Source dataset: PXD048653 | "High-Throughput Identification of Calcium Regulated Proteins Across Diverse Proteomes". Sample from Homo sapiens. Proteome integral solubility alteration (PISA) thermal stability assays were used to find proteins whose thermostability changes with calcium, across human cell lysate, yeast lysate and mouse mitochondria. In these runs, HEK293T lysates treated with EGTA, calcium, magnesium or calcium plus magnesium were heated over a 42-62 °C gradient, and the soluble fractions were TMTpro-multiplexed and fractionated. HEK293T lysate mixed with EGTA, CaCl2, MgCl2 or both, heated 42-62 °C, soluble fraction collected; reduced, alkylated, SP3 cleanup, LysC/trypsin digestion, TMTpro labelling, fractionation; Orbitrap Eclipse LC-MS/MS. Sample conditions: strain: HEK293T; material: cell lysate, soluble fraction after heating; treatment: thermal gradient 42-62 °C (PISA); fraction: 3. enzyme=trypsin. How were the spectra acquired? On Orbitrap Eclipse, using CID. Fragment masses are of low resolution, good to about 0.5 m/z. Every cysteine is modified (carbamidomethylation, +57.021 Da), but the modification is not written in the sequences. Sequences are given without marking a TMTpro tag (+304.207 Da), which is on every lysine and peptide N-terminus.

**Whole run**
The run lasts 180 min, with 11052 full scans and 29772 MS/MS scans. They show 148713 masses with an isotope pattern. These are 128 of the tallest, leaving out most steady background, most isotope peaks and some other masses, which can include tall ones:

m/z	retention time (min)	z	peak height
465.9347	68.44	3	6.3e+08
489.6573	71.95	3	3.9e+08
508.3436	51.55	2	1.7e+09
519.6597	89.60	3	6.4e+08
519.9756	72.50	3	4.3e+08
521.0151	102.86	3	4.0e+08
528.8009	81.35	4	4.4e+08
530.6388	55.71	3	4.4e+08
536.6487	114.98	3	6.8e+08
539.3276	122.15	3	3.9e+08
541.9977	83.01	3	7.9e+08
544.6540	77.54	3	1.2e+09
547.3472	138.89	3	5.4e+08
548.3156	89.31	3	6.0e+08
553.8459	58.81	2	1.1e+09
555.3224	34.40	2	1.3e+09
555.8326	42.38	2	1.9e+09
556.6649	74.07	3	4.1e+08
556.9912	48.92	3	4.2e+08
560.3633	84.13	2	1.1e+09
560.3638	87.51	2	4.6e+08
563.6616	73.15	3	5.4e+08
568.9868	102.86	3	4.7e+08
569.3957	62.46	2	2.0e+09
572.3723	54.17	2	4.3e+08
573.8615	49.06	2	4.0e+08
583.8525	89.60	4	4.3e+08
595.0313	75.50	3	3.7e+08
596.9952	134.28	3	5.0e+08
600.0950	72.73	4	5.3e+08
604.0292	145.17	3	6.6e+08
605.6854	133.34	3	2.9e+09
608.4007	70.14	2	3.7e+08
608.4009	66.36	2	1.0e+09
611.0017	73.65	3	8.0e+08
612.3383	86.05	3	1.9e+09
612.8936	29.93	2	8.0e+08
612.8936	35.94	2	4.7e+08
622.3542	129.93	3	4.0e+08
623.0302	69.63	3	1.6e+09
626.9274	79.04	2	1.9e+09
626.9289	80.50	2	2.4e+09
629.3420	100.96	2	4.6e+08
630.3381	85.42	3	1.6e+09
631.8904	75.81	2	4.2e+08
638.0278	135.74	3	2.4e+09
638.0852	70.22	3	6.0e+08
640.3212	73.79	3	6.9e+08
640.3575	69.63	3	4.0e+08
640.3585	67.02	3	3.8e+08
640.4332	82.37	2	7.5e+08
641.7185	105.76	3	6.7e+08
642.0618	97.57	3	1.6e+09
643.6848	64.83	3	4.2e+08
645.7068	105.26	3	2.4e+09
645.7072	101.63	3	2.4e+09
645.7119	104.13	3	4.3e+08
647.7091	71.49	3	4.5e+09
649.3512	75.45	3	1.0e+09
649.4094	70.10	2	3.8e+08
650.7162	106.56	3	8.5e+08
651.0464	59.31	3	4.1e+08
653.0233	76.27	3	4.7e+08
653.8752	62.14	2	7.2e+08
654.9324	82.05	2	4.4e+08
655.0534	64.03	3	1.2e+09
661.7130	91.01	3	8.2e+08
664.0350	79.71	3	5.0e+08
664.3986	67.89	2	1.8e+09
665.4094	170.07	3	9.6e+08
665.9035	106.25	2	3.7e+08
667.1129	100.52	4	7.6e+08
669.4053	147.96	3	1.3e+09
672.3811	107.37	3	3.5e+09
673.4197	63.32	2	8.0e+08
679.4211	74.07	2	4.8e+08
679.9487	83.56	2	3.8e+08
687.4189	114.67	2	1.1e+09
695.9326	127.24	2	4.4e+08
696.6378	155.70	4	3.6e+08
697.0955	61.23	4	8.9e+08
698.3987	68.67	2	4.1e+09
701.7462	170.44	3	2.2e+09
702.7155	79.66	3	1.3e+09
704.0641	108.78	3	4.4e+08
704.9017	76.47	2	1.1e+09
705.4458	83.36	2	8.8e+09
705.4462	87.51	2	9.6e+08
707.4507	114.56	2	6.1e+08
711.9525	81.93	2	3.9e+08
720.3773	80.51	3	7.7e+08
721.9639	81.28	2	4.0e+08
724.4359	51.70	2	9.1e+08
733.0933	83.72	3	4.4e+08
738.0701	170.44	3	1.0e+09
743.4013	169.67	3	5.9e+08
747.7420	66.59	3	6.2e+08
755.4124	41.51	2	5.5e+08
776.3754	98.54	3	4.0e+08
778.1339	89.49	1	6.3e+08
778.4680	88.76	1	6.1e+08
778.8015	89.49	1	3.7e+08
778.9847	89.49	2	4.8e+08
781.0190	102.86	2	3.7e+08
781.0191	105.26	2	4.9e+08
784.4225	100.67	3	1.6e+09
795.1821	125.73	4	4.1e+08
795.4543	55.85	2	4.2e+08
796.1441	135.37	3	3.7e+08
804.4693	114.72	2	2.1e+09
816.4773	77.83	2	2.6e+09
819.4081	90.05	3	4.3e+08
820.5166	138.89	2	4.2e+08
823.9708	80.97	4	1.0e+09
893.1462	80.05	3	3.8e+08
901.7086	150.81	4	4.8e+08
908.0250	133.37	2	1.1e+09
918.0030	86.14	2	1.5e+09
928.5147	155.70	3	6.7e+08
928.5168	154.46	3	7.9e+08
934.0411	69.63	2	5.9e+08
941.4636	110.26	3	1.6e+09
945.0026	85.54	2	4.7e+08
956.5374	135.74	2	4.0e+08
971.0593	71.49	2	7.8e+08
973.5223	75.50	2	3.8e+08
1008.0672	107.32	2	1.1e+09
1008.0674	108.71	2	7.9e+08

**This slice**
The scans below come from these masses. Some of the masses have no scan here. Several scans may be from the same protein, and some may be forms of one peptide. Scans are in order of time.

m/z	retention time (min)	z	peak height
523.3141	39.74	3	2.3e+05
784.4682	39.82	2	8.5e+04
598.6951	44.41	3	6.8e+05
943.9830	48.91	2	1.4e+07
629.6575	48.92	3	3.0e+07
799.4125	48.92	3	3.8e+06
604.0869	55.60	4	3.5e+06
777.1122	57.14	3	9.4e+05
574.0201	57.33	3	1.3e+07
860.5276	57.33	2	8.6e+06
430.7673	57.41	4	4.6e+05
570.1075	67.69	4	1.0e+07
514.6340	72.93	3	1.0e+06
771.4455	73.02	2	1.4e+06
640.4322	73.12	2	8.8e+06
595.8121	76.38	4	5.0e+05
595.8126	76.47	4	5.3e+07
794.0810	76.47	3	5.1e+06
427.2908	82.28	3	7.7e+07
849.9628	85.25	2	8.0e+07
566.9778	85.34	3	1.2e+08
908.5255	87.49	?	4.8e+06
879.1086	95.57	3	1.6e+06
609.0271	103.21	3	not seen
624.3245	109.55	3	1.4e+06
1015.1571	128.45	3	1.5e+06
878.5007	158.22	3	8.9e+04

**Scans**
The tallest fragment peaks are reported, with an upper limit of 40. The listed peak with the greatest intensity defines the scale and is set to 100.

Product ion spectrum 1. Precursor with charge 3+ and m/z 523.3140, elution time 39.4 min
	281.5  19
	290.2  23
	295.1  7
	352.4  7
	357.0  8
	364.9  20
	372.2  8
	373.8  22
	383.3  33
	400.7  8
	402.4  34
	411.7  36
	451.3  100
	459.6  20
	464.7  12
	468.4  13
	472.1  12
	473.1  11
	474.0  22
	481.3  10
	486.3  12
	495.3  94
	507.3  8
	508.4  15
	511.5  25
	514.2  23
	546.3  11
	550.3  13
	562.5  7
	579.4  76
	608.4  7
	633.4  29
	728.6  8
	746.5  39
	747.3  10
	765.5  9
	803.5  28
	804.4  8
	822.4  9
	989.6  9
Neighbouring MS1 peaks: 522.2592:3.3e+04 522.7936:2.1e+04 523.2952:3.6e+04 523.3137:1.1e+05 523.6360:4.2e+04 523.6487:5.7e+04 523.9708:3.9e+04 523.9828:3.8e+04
Interpreted peaks: y1 +K at 451.3, y2 +Q at 579.4, y2(2+) at 290.2, y4 +N(deam)A at 765.5, y4(2+) at 383.3, y5 +G at 822.4, y5(2+) at 411.7, y6(2+) +I at 468.4, b3 +VAA at 546.3, b4 +S at 633.4, b5 +I at 746.5, b5(2+) at 373.8, b6 +G at 803.5, b6(2+) at 402.4, b8 +N(deam)A at 989.6, b8(2+) at 495.3, y2-NH3 at 562.5, b5-H2O(2+) at 364.9, b8-H2O(2+) at 486.3, b9-H2O(2+) at 550.3, b5 isotope at 747.3, b6 isotope at 804.4
Ranked matches: {"VAASIGN(deam)AQK": 0.95}
From: PDZ and LIM domain protein 1 (PDLIM1, O00151)

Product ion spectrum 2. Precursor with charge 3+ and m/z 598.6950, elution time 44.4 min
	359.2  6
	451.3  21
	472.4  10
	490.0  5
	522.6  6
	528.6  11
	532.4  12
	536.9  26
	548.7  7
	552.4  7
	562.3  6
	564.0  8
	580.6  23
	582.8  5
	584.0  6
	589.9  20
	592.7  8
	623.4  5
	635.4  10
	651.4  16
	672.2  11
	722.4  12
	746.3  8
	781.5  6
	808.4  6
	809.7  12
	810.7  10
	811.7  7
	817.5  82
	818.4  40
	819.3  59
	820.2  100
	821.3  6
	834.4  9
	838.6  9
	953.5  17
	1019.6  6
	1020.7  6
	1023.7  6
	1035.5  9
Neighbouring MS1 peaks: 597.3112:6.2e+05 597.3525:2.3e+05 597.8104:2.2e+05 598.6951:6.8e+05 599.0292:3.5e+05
Interpreted peaks: y1 +K at 451.3, y2 +E at 580.6, y3 +A at 651.4, y4 +A at 722.4, b5(2+) at 472.4, b6(2+) +E at 536.9, b9(2+) +AAE at 672.2, y2-H2O at 562.3, y5-NH3 at 834.4
Ranked matches: {"LRQQLEAAEK": 0.99}
From: CAP-Gly domain-containing linker protein 1 (CLIP1, P30622)

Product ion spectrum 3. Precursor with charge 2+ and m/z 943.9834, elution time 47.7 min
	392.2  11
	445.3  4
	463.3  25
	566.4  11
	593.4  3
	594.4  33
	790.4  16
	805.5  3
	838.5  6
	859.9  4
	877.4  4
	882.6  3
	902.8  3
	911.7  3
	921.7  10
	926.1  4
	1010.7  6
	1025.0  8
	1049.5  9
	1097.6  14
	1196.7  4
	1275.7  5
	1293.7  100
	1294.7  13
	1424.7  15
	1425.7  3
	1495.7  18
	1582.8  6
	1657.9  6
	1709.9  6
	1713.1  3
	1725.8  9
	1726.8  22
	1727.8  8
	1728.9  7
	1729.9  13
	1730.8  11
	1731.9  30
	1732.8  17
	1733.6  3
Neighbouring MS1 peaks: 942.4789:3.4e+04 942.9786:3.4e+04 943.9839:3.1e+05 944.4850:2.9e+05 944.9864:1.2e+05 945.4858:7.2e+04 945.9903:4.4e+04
Interpreted peaks: y8 at 790.4, y9 +S at 877.4, y11 +TA at 1049.5, y12 +F at 1196.7, y13 +P at 1293.7, y14 +M at 1424.7, y15 +A at 1495.7, b1 +S at 392.2, b2 +A at 463.3, b3 +M at 594.4, b5 +PF at 838.5, b7 +TA at 1010.7, b8 +S at 1097.6, b15 at 1713.1, y13-H2O at 1275.7, b2-H2O at 445.3, a3 at 566.4, y13 isotope at 1294.7, y14 isotope at 1425.7
Ranked matches: {"SAMPFTASPASSTTAR": 0.99}
From: PDZ and LIM domain protein 1 (PDLIM1, O00151)

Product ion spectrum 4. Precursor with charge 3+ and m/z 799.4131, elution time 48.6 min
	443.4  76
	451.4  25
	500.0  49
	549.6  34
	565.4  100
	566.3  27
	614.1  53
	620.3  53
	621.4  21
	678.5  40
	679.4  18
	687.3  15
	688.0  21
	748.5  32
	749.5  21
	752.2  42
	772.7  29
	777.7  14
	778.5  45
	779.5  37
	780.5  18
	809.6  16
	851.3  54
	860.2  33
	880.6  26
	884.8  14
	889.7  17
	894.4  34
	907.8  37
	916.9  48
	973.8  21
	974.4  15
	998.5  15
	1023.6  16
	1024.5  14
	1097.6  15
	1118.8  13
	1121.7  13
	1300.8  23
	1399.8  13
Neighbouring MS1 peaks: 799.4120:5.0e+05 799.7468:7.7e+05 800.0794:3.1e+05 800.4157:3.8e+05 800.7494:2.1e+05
Interpreted peaks: y1 +K at 451.4, y2 +N at 565.4, y3 +L at 678.5, y4 +T at 779.5, y5 +D at 894.4, y6 +E at 1023.6, b3 +AED at 620.3, b4 +Q at 748.5, b5(2+) +H at 443.4, b6 +L at 998.5, b6(2+) at 500.0, b7 +V at 1097.6, b7(2+) at 549.6, b8(2+) +E at 614.1, b9(2+) +M(ox) at 687.3, b10(2+) +E at 752.2, b11(2+) +D at 809.6, b12(2+) +T at 860.2, b13(2+) +L at 916.9, b14(2+) +N at 973.8, y2 isotope at 566.3, b3 isotope at 621.4, y3 isotope at 679.4, y4 isotope at 780.5
Ranked matches: {"AEDQHLVEM(ox)EDTLNK": 0.99}
From: CAP-Gly domain-containing linker protein 1 (CLIP1, P30622)

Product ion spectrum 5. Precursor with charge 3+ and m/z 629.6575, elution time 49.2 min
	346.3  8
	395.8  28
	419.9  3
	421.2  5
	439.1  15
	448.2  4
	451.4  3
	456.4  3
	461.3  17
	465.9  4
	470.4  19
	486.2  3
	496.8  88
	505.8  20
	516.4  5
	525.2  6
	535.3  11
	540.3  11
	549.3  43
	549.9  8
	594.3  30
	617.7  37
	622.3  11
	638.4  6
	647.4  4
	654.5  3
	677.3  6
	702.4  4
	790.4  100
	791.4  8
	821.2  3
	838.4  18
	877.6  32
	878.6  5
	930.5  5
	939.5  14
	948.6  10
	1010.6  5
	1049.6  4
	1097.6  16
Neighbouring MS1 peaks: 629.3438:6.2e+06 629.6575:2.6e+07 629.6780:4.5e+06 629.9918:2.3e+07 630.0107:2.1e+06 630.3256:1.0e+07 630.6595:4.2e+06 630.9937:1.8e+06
Same neutral mass as scan 3, in a different charge state, but 2 min later. Recurring here: scan 3's b3, b5, b7, b8, y8, y9 and y11.
Interpreted peaks: y4 at 448.2, y5 +S at 535.3, y6 +S at 622.3, y8 +PA at 790.4, y8(2+) at 395.8, y9 +S at 877.6, y9(2+) at 439.1, y10 +A at 948.6, y11 +T at 1049.6, y11(2+) at 525.2, y13(2+) +PF at 647.4, b3 +SAM at 594.3, b4(2+) +P at 346.3, b5 +F at 838.4, b6 +T at 939.5, b6(2+) at 470.4, b7 +A at 1010.6, b7(2+) at 505.8, b8 +S at 1097.6, b8(2+) at 549.3, y10-H2O at 930.5, y10-H2O(2+) at 465.9, y11-H2O(2+) at 516.4, y13-H2O(2+) at 638.4, b8-H2O(2+) at 540.3, y8 isotope at 791.4, y9 isotope at 878.6
Ranked matches: {"SAMPFTASPASSTTAR": 0.99}
From: PDZ and LIM domain protein 1 (PDLIM1, O00151)

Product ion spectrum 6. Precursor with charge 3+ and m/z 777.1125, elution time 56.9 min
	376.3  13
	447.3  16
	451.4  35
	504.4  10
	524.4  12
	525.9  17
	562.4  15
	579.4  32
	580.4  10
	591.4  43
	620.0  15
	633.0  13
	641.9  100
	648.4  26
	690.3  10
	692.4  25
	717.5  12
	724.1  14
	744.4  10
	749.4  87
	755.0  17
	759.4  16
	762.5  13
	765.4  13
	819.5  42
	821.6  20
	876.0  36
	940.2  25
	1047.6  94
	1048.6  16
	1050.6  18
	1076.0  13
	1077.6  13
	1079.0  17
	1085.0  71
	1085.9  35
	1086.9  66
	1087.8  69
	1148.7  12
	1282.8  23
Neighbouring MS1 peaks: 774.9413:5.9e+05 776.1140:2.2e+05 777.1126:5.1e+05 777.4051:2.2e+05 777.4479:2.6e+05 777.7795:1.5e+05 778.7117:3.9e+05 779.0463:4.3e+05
Interpreted peaks: y1 +K at 451.4, y2 +Q at 579.4, y3 +L at 692.4, y4 +E at 821.6, y6 +PE at 1047.6, y6(2+) at 524.4, y7 +T at 1148.7, b4 at 1050.6, b4(2+) at 525.9, b5(2+) +M at 591.4, b6 +T at 1282.8, b6(2+) at 641.9, b7(2+) +P at 690.3, b8(2+) +E at 755.0, b9(2+) +E at 819.5, b10(2+) +L at 876.0, b11(2+) +Q at 940.2, y2-NH3 at 562.4, b6-H2O(2+) at 633.0, y2 isotope at 580.4, y6 isotope at 1048.6
Ranked matches: {"PKSEMTPEELQK": 0.99}
From: Small nuclear ribonucleoprotein Sm D2 (SNRPD2, P62316)

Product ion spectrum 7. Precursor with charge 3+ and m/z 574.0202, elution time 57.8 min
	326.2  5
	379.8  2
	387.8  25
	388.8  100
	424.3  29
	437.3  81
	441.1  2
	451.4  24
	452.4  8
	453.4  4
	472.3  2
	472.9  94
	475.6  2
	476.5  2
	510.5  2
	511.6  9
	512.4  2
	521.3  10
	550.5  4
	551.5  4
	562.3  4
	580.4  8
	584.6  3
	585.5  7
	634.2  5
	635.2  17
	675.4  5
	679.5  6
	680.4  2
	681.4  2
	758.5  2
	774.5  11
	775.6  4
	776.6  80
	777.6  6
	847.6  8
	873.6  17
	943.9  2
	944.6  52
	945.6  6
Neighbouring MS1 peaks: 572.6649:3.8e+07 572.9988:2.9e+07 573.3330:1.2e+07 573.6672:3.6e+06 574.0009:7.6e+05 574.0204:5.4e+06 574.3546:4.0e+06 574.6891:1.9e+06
Interpreted peaks: y1 +K at 451.4, y2 +E at 580.4, y3 +V at 679.5, y4 +P at 776.6, y4(2+) at 388.8, y5 +A at 847.6, y5(2+) at 424.3, b4 at 675.4, b5 +V at 774.5, b5(2+) at 387.8, b6 +V at 873.6, b6(2+) at 437.3, b7 +A at 944.6, b7(2+) at 472.9, b8(2+) +P at 521.3, b10(2+) +VE at 635.2, y4-H2O at 758.5, y1 isotope at 452.4, y3 isotope at 680.4, b5 isotope at 775.6, y4 isotope at 777.6, b7 isotope at 945.6
Ranked matches: {"TPTAVVAPVEK": 0.99}
From: CAP-Gly domain-containing linker protein 1 (CLIP1, P30622)

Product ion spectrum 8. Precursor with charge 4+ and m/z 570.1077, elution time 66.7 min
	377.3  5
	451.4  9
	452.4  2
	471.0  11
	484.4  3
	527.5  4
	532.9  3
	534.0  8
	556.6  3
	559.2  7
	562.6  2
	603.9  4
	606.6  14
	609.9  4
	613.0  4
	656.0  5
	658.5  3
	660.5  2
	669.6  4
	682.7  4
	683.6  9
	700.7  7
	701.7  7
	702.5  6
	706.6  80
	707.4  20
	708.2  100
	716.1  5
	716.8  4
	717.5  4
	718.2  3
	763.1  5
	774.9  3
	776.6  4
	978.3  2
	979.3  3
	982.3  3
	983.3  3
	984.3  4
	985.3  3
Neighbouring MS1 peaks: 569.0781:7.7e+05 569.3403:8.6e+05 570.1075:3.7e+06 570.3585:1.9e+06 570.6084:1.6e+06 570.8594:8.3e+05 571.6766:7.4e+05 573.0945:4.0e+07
Interpreted peaks: y1 +K at 451.4, y3(2+) +GK at 471.0, y7(2+) at 656.0, y9(2+) +TL at 763.1, b6(2+) at 534.0, b7(2+) +G at 562.6, b8(2+) +T at 613.0, b9(2+) +I at 669.6, y6(2+) or y11(3+) at 606.6, y1 isotope at 452.4
Ranked matches: {"RYETLVGTIGKK": 0.99}
From: M-phase phosphoprotein 6 (MPHOSPH6, Q99547)

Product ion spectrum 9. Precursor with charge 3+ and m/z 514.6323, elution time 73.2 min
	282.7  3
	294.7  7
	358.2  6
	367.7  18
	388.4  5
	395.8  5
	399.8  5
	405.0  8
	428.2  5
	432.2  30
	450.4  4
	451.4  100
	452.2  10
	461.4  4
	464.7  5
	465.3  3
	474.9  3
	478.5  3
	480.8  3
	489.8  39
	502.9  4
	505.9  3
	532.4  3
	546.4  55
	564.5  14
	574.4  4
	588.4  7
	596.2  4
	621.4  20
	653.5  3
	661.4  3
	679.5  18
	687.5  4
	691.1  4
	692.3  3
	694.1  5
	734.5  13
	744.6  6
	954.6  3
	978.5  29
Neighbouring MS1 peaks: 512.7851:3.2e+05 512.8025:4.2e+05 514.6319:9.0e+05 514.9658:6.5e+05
Interpreted peaks: y1 +K at 451.4, y2 +L at 564.5, y2(2+) at 282.7, y3 +D at 679.5, y4(2+) +E at 405.0, y5(2+) +L at 461.4, b3 +GMQ at 621.4, b4 +L at 734.5, b4(2+) at 367.7, b5(2+) +E at 432.2, b6 +D at 978.5, b6(2+) at 489.8, b7(2+) +L at 546.4, y3-H2O at 661.4, b6-H2O(2+) at 480.8, a2 at 465.3, y1 isotope at 452.2
Ranked matches: {"GMQLEDLK": 0.99}
From: NF-kappa-B essential modulator (IKBKG, Q9Y6K9)

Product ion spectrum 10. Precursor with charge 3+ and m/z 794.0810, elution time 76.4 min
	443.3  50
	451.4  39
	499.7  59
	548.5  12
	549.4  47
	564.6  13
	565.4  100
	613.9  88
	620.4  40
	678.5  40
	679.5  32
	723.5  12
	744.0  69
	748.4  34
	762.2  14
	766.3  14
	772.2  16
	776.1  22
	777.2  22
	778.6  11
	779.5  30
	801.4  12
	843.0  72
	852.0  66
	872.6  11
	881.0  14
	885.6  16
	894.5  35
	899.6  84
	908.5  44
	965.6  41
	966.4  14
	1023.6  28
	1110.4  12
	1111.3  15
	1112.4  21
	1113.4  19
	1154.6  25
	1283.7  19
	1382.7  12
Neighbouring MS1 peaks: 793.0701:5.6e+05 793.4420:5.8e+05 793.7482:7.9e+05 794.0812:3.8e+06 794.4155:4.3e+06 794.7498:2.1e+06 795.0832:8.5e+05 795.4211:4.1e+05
Compared with scan 4, this peptide measures about 16.00 Da lighter. Shared peaks include scan 4's b7(2+), b8(2+), y1, y2, y3, y4, y5 and y6. Moved by the same mass, divided by the ion's charge: scan 4's b10(2+) to 744.0, b11(2+) to 801.4, b12(2+) to 852.0, b13(2+) to 908.5, b14(2+) to 965.6.
Interpreted peaks: y1 +K at 451.4, y2 +N at 565.4, y3 +L at 678.5, y4 +T at 779.5, y5 +D at 894.5, y6 +E at 1023.6, y7 +M at 1154.6, y8 +E at 1283.7, y9 +V at 1382.7, y12(2+) +QHL at 881.0, b3 +AED at 620.4, b4 +Q at 748.4, b5 +H at 885.6, b5(2+) at 443.3, b6(2+) +L at 499.7, b7(2+) +V at 549.4, b8(2+) +E at 613.9, b10(2+) +ME at 744.0, b11(2+) +D at 801.4, b12(2+) +T at 852.0, b13(2+) +L at 908.5, b14(2+) +N at 965.6, y2-NH3 at 548.5, b12-H2O(2+) at 843.0, b13-H2O(2+) at 899.6
Ranked matches: {"AEDQHLVEMEDTLNK": 0.99}
From: CAP-Gly domain-containing linker protein 1 (CLIP1, P30622)

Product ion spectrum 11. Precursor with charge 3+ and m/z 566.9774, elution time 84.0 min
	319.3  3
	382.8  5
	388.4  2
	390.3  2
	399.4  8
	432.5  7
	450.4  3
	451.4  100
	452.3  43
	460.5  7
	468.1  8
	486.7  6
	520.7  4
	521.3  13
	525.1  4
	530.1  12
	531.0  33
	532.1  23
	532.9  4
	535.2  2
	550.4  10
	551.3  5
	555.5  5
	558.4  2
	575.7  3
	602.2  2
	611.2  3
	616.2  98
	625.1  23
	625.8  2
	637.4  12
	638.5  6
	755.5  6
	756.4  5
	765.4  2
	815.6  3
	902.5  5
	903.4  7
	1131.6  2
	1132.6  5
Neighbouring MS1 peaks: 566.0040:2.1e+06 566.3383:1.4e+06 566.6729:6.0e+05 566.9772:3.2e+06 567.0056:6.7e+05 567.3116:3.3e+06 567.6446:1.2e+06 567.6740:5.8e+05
Interpreted peaks: y1 +K at 451.4, y2 +V at 550.4, y3 +S at 637.4, y3(2+) at 319.3, y4(2+) +C at 399.4, b4 at 755.5, b5 +F at 902.5, b8(2+) +CSV at 625.1, y4-H2O(2+) at 390.3, b7-H2O at 1131.6, b8-H2O(2+) at 616.2, y3 isotope at 638.5
Ranked matches: {"VMYGFCSVK": 0.99}
From: Drebrin (DBN1, Q16643)

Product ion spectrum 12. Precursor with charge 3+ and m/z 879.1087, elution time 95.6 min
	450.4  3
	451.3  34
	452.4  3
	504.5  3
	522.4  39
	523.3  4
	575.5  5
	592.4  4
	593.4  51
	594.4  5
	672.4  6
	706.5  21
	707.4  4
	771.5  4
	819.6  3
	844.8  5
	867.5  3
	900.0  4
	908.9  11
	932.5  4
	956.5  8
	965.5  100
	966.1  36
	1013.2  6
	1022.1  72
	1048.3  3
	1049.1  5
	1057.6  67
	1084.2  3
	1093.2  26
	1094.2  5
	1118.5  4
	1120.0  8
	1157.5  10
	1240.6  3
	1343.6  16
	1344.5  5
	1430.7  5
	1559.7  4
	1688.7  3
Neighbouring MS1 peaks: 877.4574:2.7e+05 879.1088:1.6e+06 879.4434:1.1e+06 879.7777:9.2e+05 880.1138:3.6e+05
Interpreted peaks: y1 +K at 451.3, y2 +A at 522.4, y3 +A at 593.4, y4 +I at 706.5, y5 +L at 819.6, b6 at 932.5, b8 +PQ at 1157.5, b9 +W at 1343.6, b9(2+) at 672.4, b10 +S at 1430.7, b11 +E at 1559.7, b12 +E at 1688.7, b12(2+) at 844.8, b13(2+) +Q at 908.9, b14(2+) +L at 965.5, b15(2+) +I at 1022.1, b16(2+) +A at 1057.6, b17(2+) +A at 1093.2, y2-H2O at 504.5, y3-H2O at 575.5, b11-H2O(2+) at 771.5, b13-H2O(2+) at 900.0, b14-H2O(2+) at 956.5, b15-H2O(2+) at 1013.2, b17-H2O(2+) at 1084.2, y1 isotope at 452.4, y2 isotope at 523.3, y3 isotope at 594.4, y4 isotope at 707.4, b9 isotope at 1344.5
Ranked matches: {"DDAN(-nh3)NDPQWSEEQLIAAK": 0.35, "DDANN(-nh3)DPQWSEEQLIAAK": 0.35}
Same sequence; the site is what is uncertain.
From: Bifunctional phosphoribosylaminoimidazole carboxylase/phosphoribosylaminoimidazole succinocarboxamide synthetase (PAICS, P22234), if the peptide is right

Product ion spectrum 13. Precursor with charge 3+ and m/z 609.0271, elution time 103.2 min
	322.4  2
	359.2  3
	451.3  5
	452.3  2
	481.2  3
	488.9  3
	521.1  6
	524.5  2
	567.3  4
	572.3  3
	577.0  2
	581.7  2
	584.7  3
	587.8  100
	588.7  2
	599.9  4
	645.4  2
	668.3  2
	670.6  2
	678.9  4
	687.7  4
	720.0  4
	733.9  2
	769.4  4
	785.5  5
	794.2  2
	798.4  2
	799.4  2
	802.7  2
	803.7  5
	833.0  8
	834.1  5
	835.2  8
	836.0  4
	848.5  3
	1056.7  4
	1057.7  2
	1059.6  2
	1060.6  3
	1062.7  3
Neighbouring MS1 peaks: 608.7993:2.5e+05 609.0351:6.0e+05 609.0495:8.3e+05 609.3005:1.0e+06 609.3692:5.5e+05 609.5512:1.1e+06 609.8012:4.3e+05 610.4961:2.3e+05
Interpreted peaks: y7 at 785.5, y12(2+) at 687.7, b6(2+) at 521.1, b9(2+) +SVI at 670.6, b10(2+) +V at 720.0, b11(2+) +V at 769.4
Ranked matches: {"M(ox)FLRGDSVIVVLR": 0.90}
From: Small nuclear ribonucleoprotein Sm D2 (SNRPD2, P62316)

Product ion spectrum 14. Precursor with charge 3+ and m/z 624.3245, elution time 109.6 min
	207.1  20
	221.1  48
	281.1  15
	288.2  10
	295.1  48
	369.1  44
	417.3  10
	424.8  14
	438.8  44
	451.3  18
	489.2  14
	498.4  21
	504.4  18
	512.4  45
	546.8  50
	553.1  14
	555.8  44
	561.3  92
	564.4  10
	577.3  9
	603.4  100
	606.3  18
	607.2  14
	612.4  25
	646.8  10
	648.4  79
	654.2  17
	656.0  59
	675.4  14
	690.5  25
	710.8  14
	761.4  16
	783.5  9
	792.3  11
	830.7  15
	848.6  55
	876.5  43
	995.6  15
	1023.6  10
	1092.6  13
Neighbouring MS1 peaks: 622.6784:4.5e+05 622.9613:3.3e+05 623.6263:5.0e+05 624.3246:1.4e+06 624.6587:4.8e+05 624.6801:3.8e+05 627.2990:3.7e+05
Interpreted peaks: y2 +LR at 288.2, y3 +E at 417.3, y5 +GS at 561.3, y6 +S at 648.4, y7 +L at 761.4, y8 +S at 848.6, y8(2+) at 424.8, y9 +F at 995.6, y9(2+) at 498.4, b4 at 690.5, b5 +W at 876.5, b5(2+) at 438.8, b6 +F at 1023.6, b6(2+) at 512.4, b7(2+) +S at 555.8, b8(2+) +L at 612.4, b9(2+) +S at 656.0, b7-H2O at 1092.6, b7-H2O(2+) at 546.8, b8-H2O(2+) at 603.4, b12-H2O(2+) at 783.5, y4 or b2 at 504.4, b10-H2O(2+) or y12-H2O(2+) at 675.4
Ranked matches: {"AQEGWFSLSGSELR": 0.99}
From: Arf-GAP with Rho-GAP domain, ANK repeat and PH domain-containing protein 1 (ARAP1, Q96P48)

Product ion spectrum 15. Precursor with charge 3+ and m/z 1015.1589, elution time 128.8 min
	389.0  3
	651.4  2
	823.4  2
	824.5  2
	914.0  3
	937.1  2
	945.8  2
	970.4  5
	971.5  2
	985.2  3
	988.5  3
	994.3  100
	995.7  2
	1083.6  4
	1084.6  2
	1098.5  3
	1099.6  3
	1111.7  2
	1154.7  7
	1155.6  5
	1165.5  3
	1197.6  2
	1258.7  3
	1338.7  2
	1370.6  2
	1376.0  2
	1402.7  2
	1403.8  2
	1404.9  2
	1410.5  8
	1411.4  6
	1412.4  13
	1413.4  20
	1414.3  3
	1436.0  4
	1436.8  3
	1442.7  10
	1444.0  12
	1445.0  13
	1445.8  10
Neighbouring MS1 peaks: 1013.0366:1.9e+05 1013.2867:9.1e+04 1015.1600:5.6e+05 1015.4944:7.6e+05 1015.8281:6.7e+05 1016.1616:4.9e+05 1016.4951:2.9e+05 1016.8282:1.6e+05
Interpreted peaks: y5(2+) at 389.0, y14(2+) at 945.8, b3 +CGE at 651.4, b5 +TA at 823.4, b6 +F at 970.4, b7 +I at 1083.6, b8 +A at 1154.7, y8-NH3 at 1098.5, b6 isotope at 971.5, b7 isotope at 1084.6, b8 isotope at 1155.6
Ranked matches: {"CGETAFIAPQCEM(ox)IPIEWVCRR": 0.90}
From: Bifunctional phosphoribosylaminoimidazole carboxylase/phosphoribosylaminoimidazole succinocarboxamide synthetase (PAICS, P22234)

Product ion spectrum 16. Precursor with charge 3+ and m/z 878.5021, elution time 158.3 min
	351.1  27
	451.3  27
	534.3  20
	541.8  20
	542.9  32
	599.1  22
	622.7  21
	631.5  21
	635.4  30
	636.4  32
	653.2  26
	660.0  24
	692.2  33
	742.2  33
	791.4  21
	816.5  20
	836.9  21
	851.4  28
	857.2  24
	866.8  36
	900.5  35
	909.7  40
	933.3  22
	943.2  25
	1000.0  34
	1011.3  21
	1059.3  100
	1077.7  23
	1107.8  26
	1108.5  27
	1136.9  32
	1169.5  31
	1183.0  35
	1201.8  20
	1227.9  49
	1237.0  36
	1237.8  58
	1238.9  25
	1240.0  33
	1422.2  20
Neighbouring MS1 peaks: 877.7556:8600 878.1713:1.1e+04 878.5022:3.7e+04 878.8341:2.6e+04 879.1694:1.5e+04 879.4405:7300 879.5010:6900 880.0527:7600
Interpreted peaks: -
Ranked matches: unidentified

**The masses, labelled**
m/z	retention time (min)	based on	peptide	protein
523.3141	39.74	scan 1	VAASIGN(deam)AQK	PDLIM1
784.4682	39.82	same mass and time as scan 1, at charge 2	VAASIGN(deam)AQK	PDLIM1
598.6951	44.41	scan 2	LRQQLEAAEK	CLIP1
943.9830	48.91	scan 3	SAMPFTASPASSTTAR	PDLIM1
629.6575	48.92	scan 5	SAMPFTASPASSTTAR	PDLIM1
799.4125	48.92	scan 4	AEDQHLVEM(ox)EDTLNK	CLIP1
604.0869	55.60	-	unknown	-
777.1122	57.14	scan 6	PKSEMTPEELQK	SNRPD2
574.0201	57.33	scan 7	TPTAVVAPVEK	CLIP1
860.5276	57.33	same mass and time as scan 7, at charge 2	TPTAVVAPVEK	CLIP1
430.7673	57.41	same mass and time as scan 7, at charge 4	TPTAVVAPVEK	CLIP1
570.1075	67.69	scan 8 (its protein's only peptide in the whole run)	RYETLVGTIGKK	MPHOSPH6 (rests on one peptide)
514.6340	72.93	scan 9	GMQLEDLK	IKBKG
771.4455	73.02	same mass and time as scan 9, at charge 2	GMQLEDLK	IKBKG
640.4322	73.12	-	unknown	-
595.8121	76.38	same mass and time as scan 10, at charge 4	AEDQHLVEMEDTLNK	CLIP1
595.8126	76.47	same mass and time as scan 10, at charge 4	AEDQHLVEMEDTLNK	CLIP1
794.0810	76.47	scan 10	AEDQHLVEMEDTLNK	CLIP1
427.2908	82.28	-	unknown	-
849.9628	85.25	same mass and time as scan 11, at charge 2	VMYGFCSVK	DBN1
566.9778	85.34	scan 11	VMYGFCSVK	DBN1
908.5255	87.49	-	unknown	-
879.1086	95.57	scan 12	DDAN(-nh3)NDPQWSEEQLIAAK (only a guess)	PAICS, if the peptide is right
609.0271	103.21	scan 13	M(ox)FLRGDSVIVVLR	SNRPD2
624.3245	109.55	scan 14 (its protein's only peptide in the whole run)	AQEGWFSLSGSELR	ARAP1 (rests on one peptide)
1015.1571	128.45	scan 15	CGETAFIAPQCEM(ox)IPIEWVCRR	PAICS
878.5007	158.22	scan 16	unknown	-

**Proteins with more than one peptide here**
- Scans 1, 3 and 5: 2 peptides of PDZ and LIM domain protein 1 (PDLIM1, O00151). These scans cover residues 123-138 and 247-256 of its 329 residues.
- Scans 2, 4, 7 and 10: 3 peptides of CAP-Gly domain-containing linker protein 1 (CLIP1, P30622). These scans cover residues 25-35, 720-734 and 793-802 of its 1438 residues.
- Scans 6 and 13: 2 peptides of Small nuclear ribonucleoprotein Sm D2 (SNRPD2, P62316). These scans cover residues 7-18 and 99-111 of its 118 residues.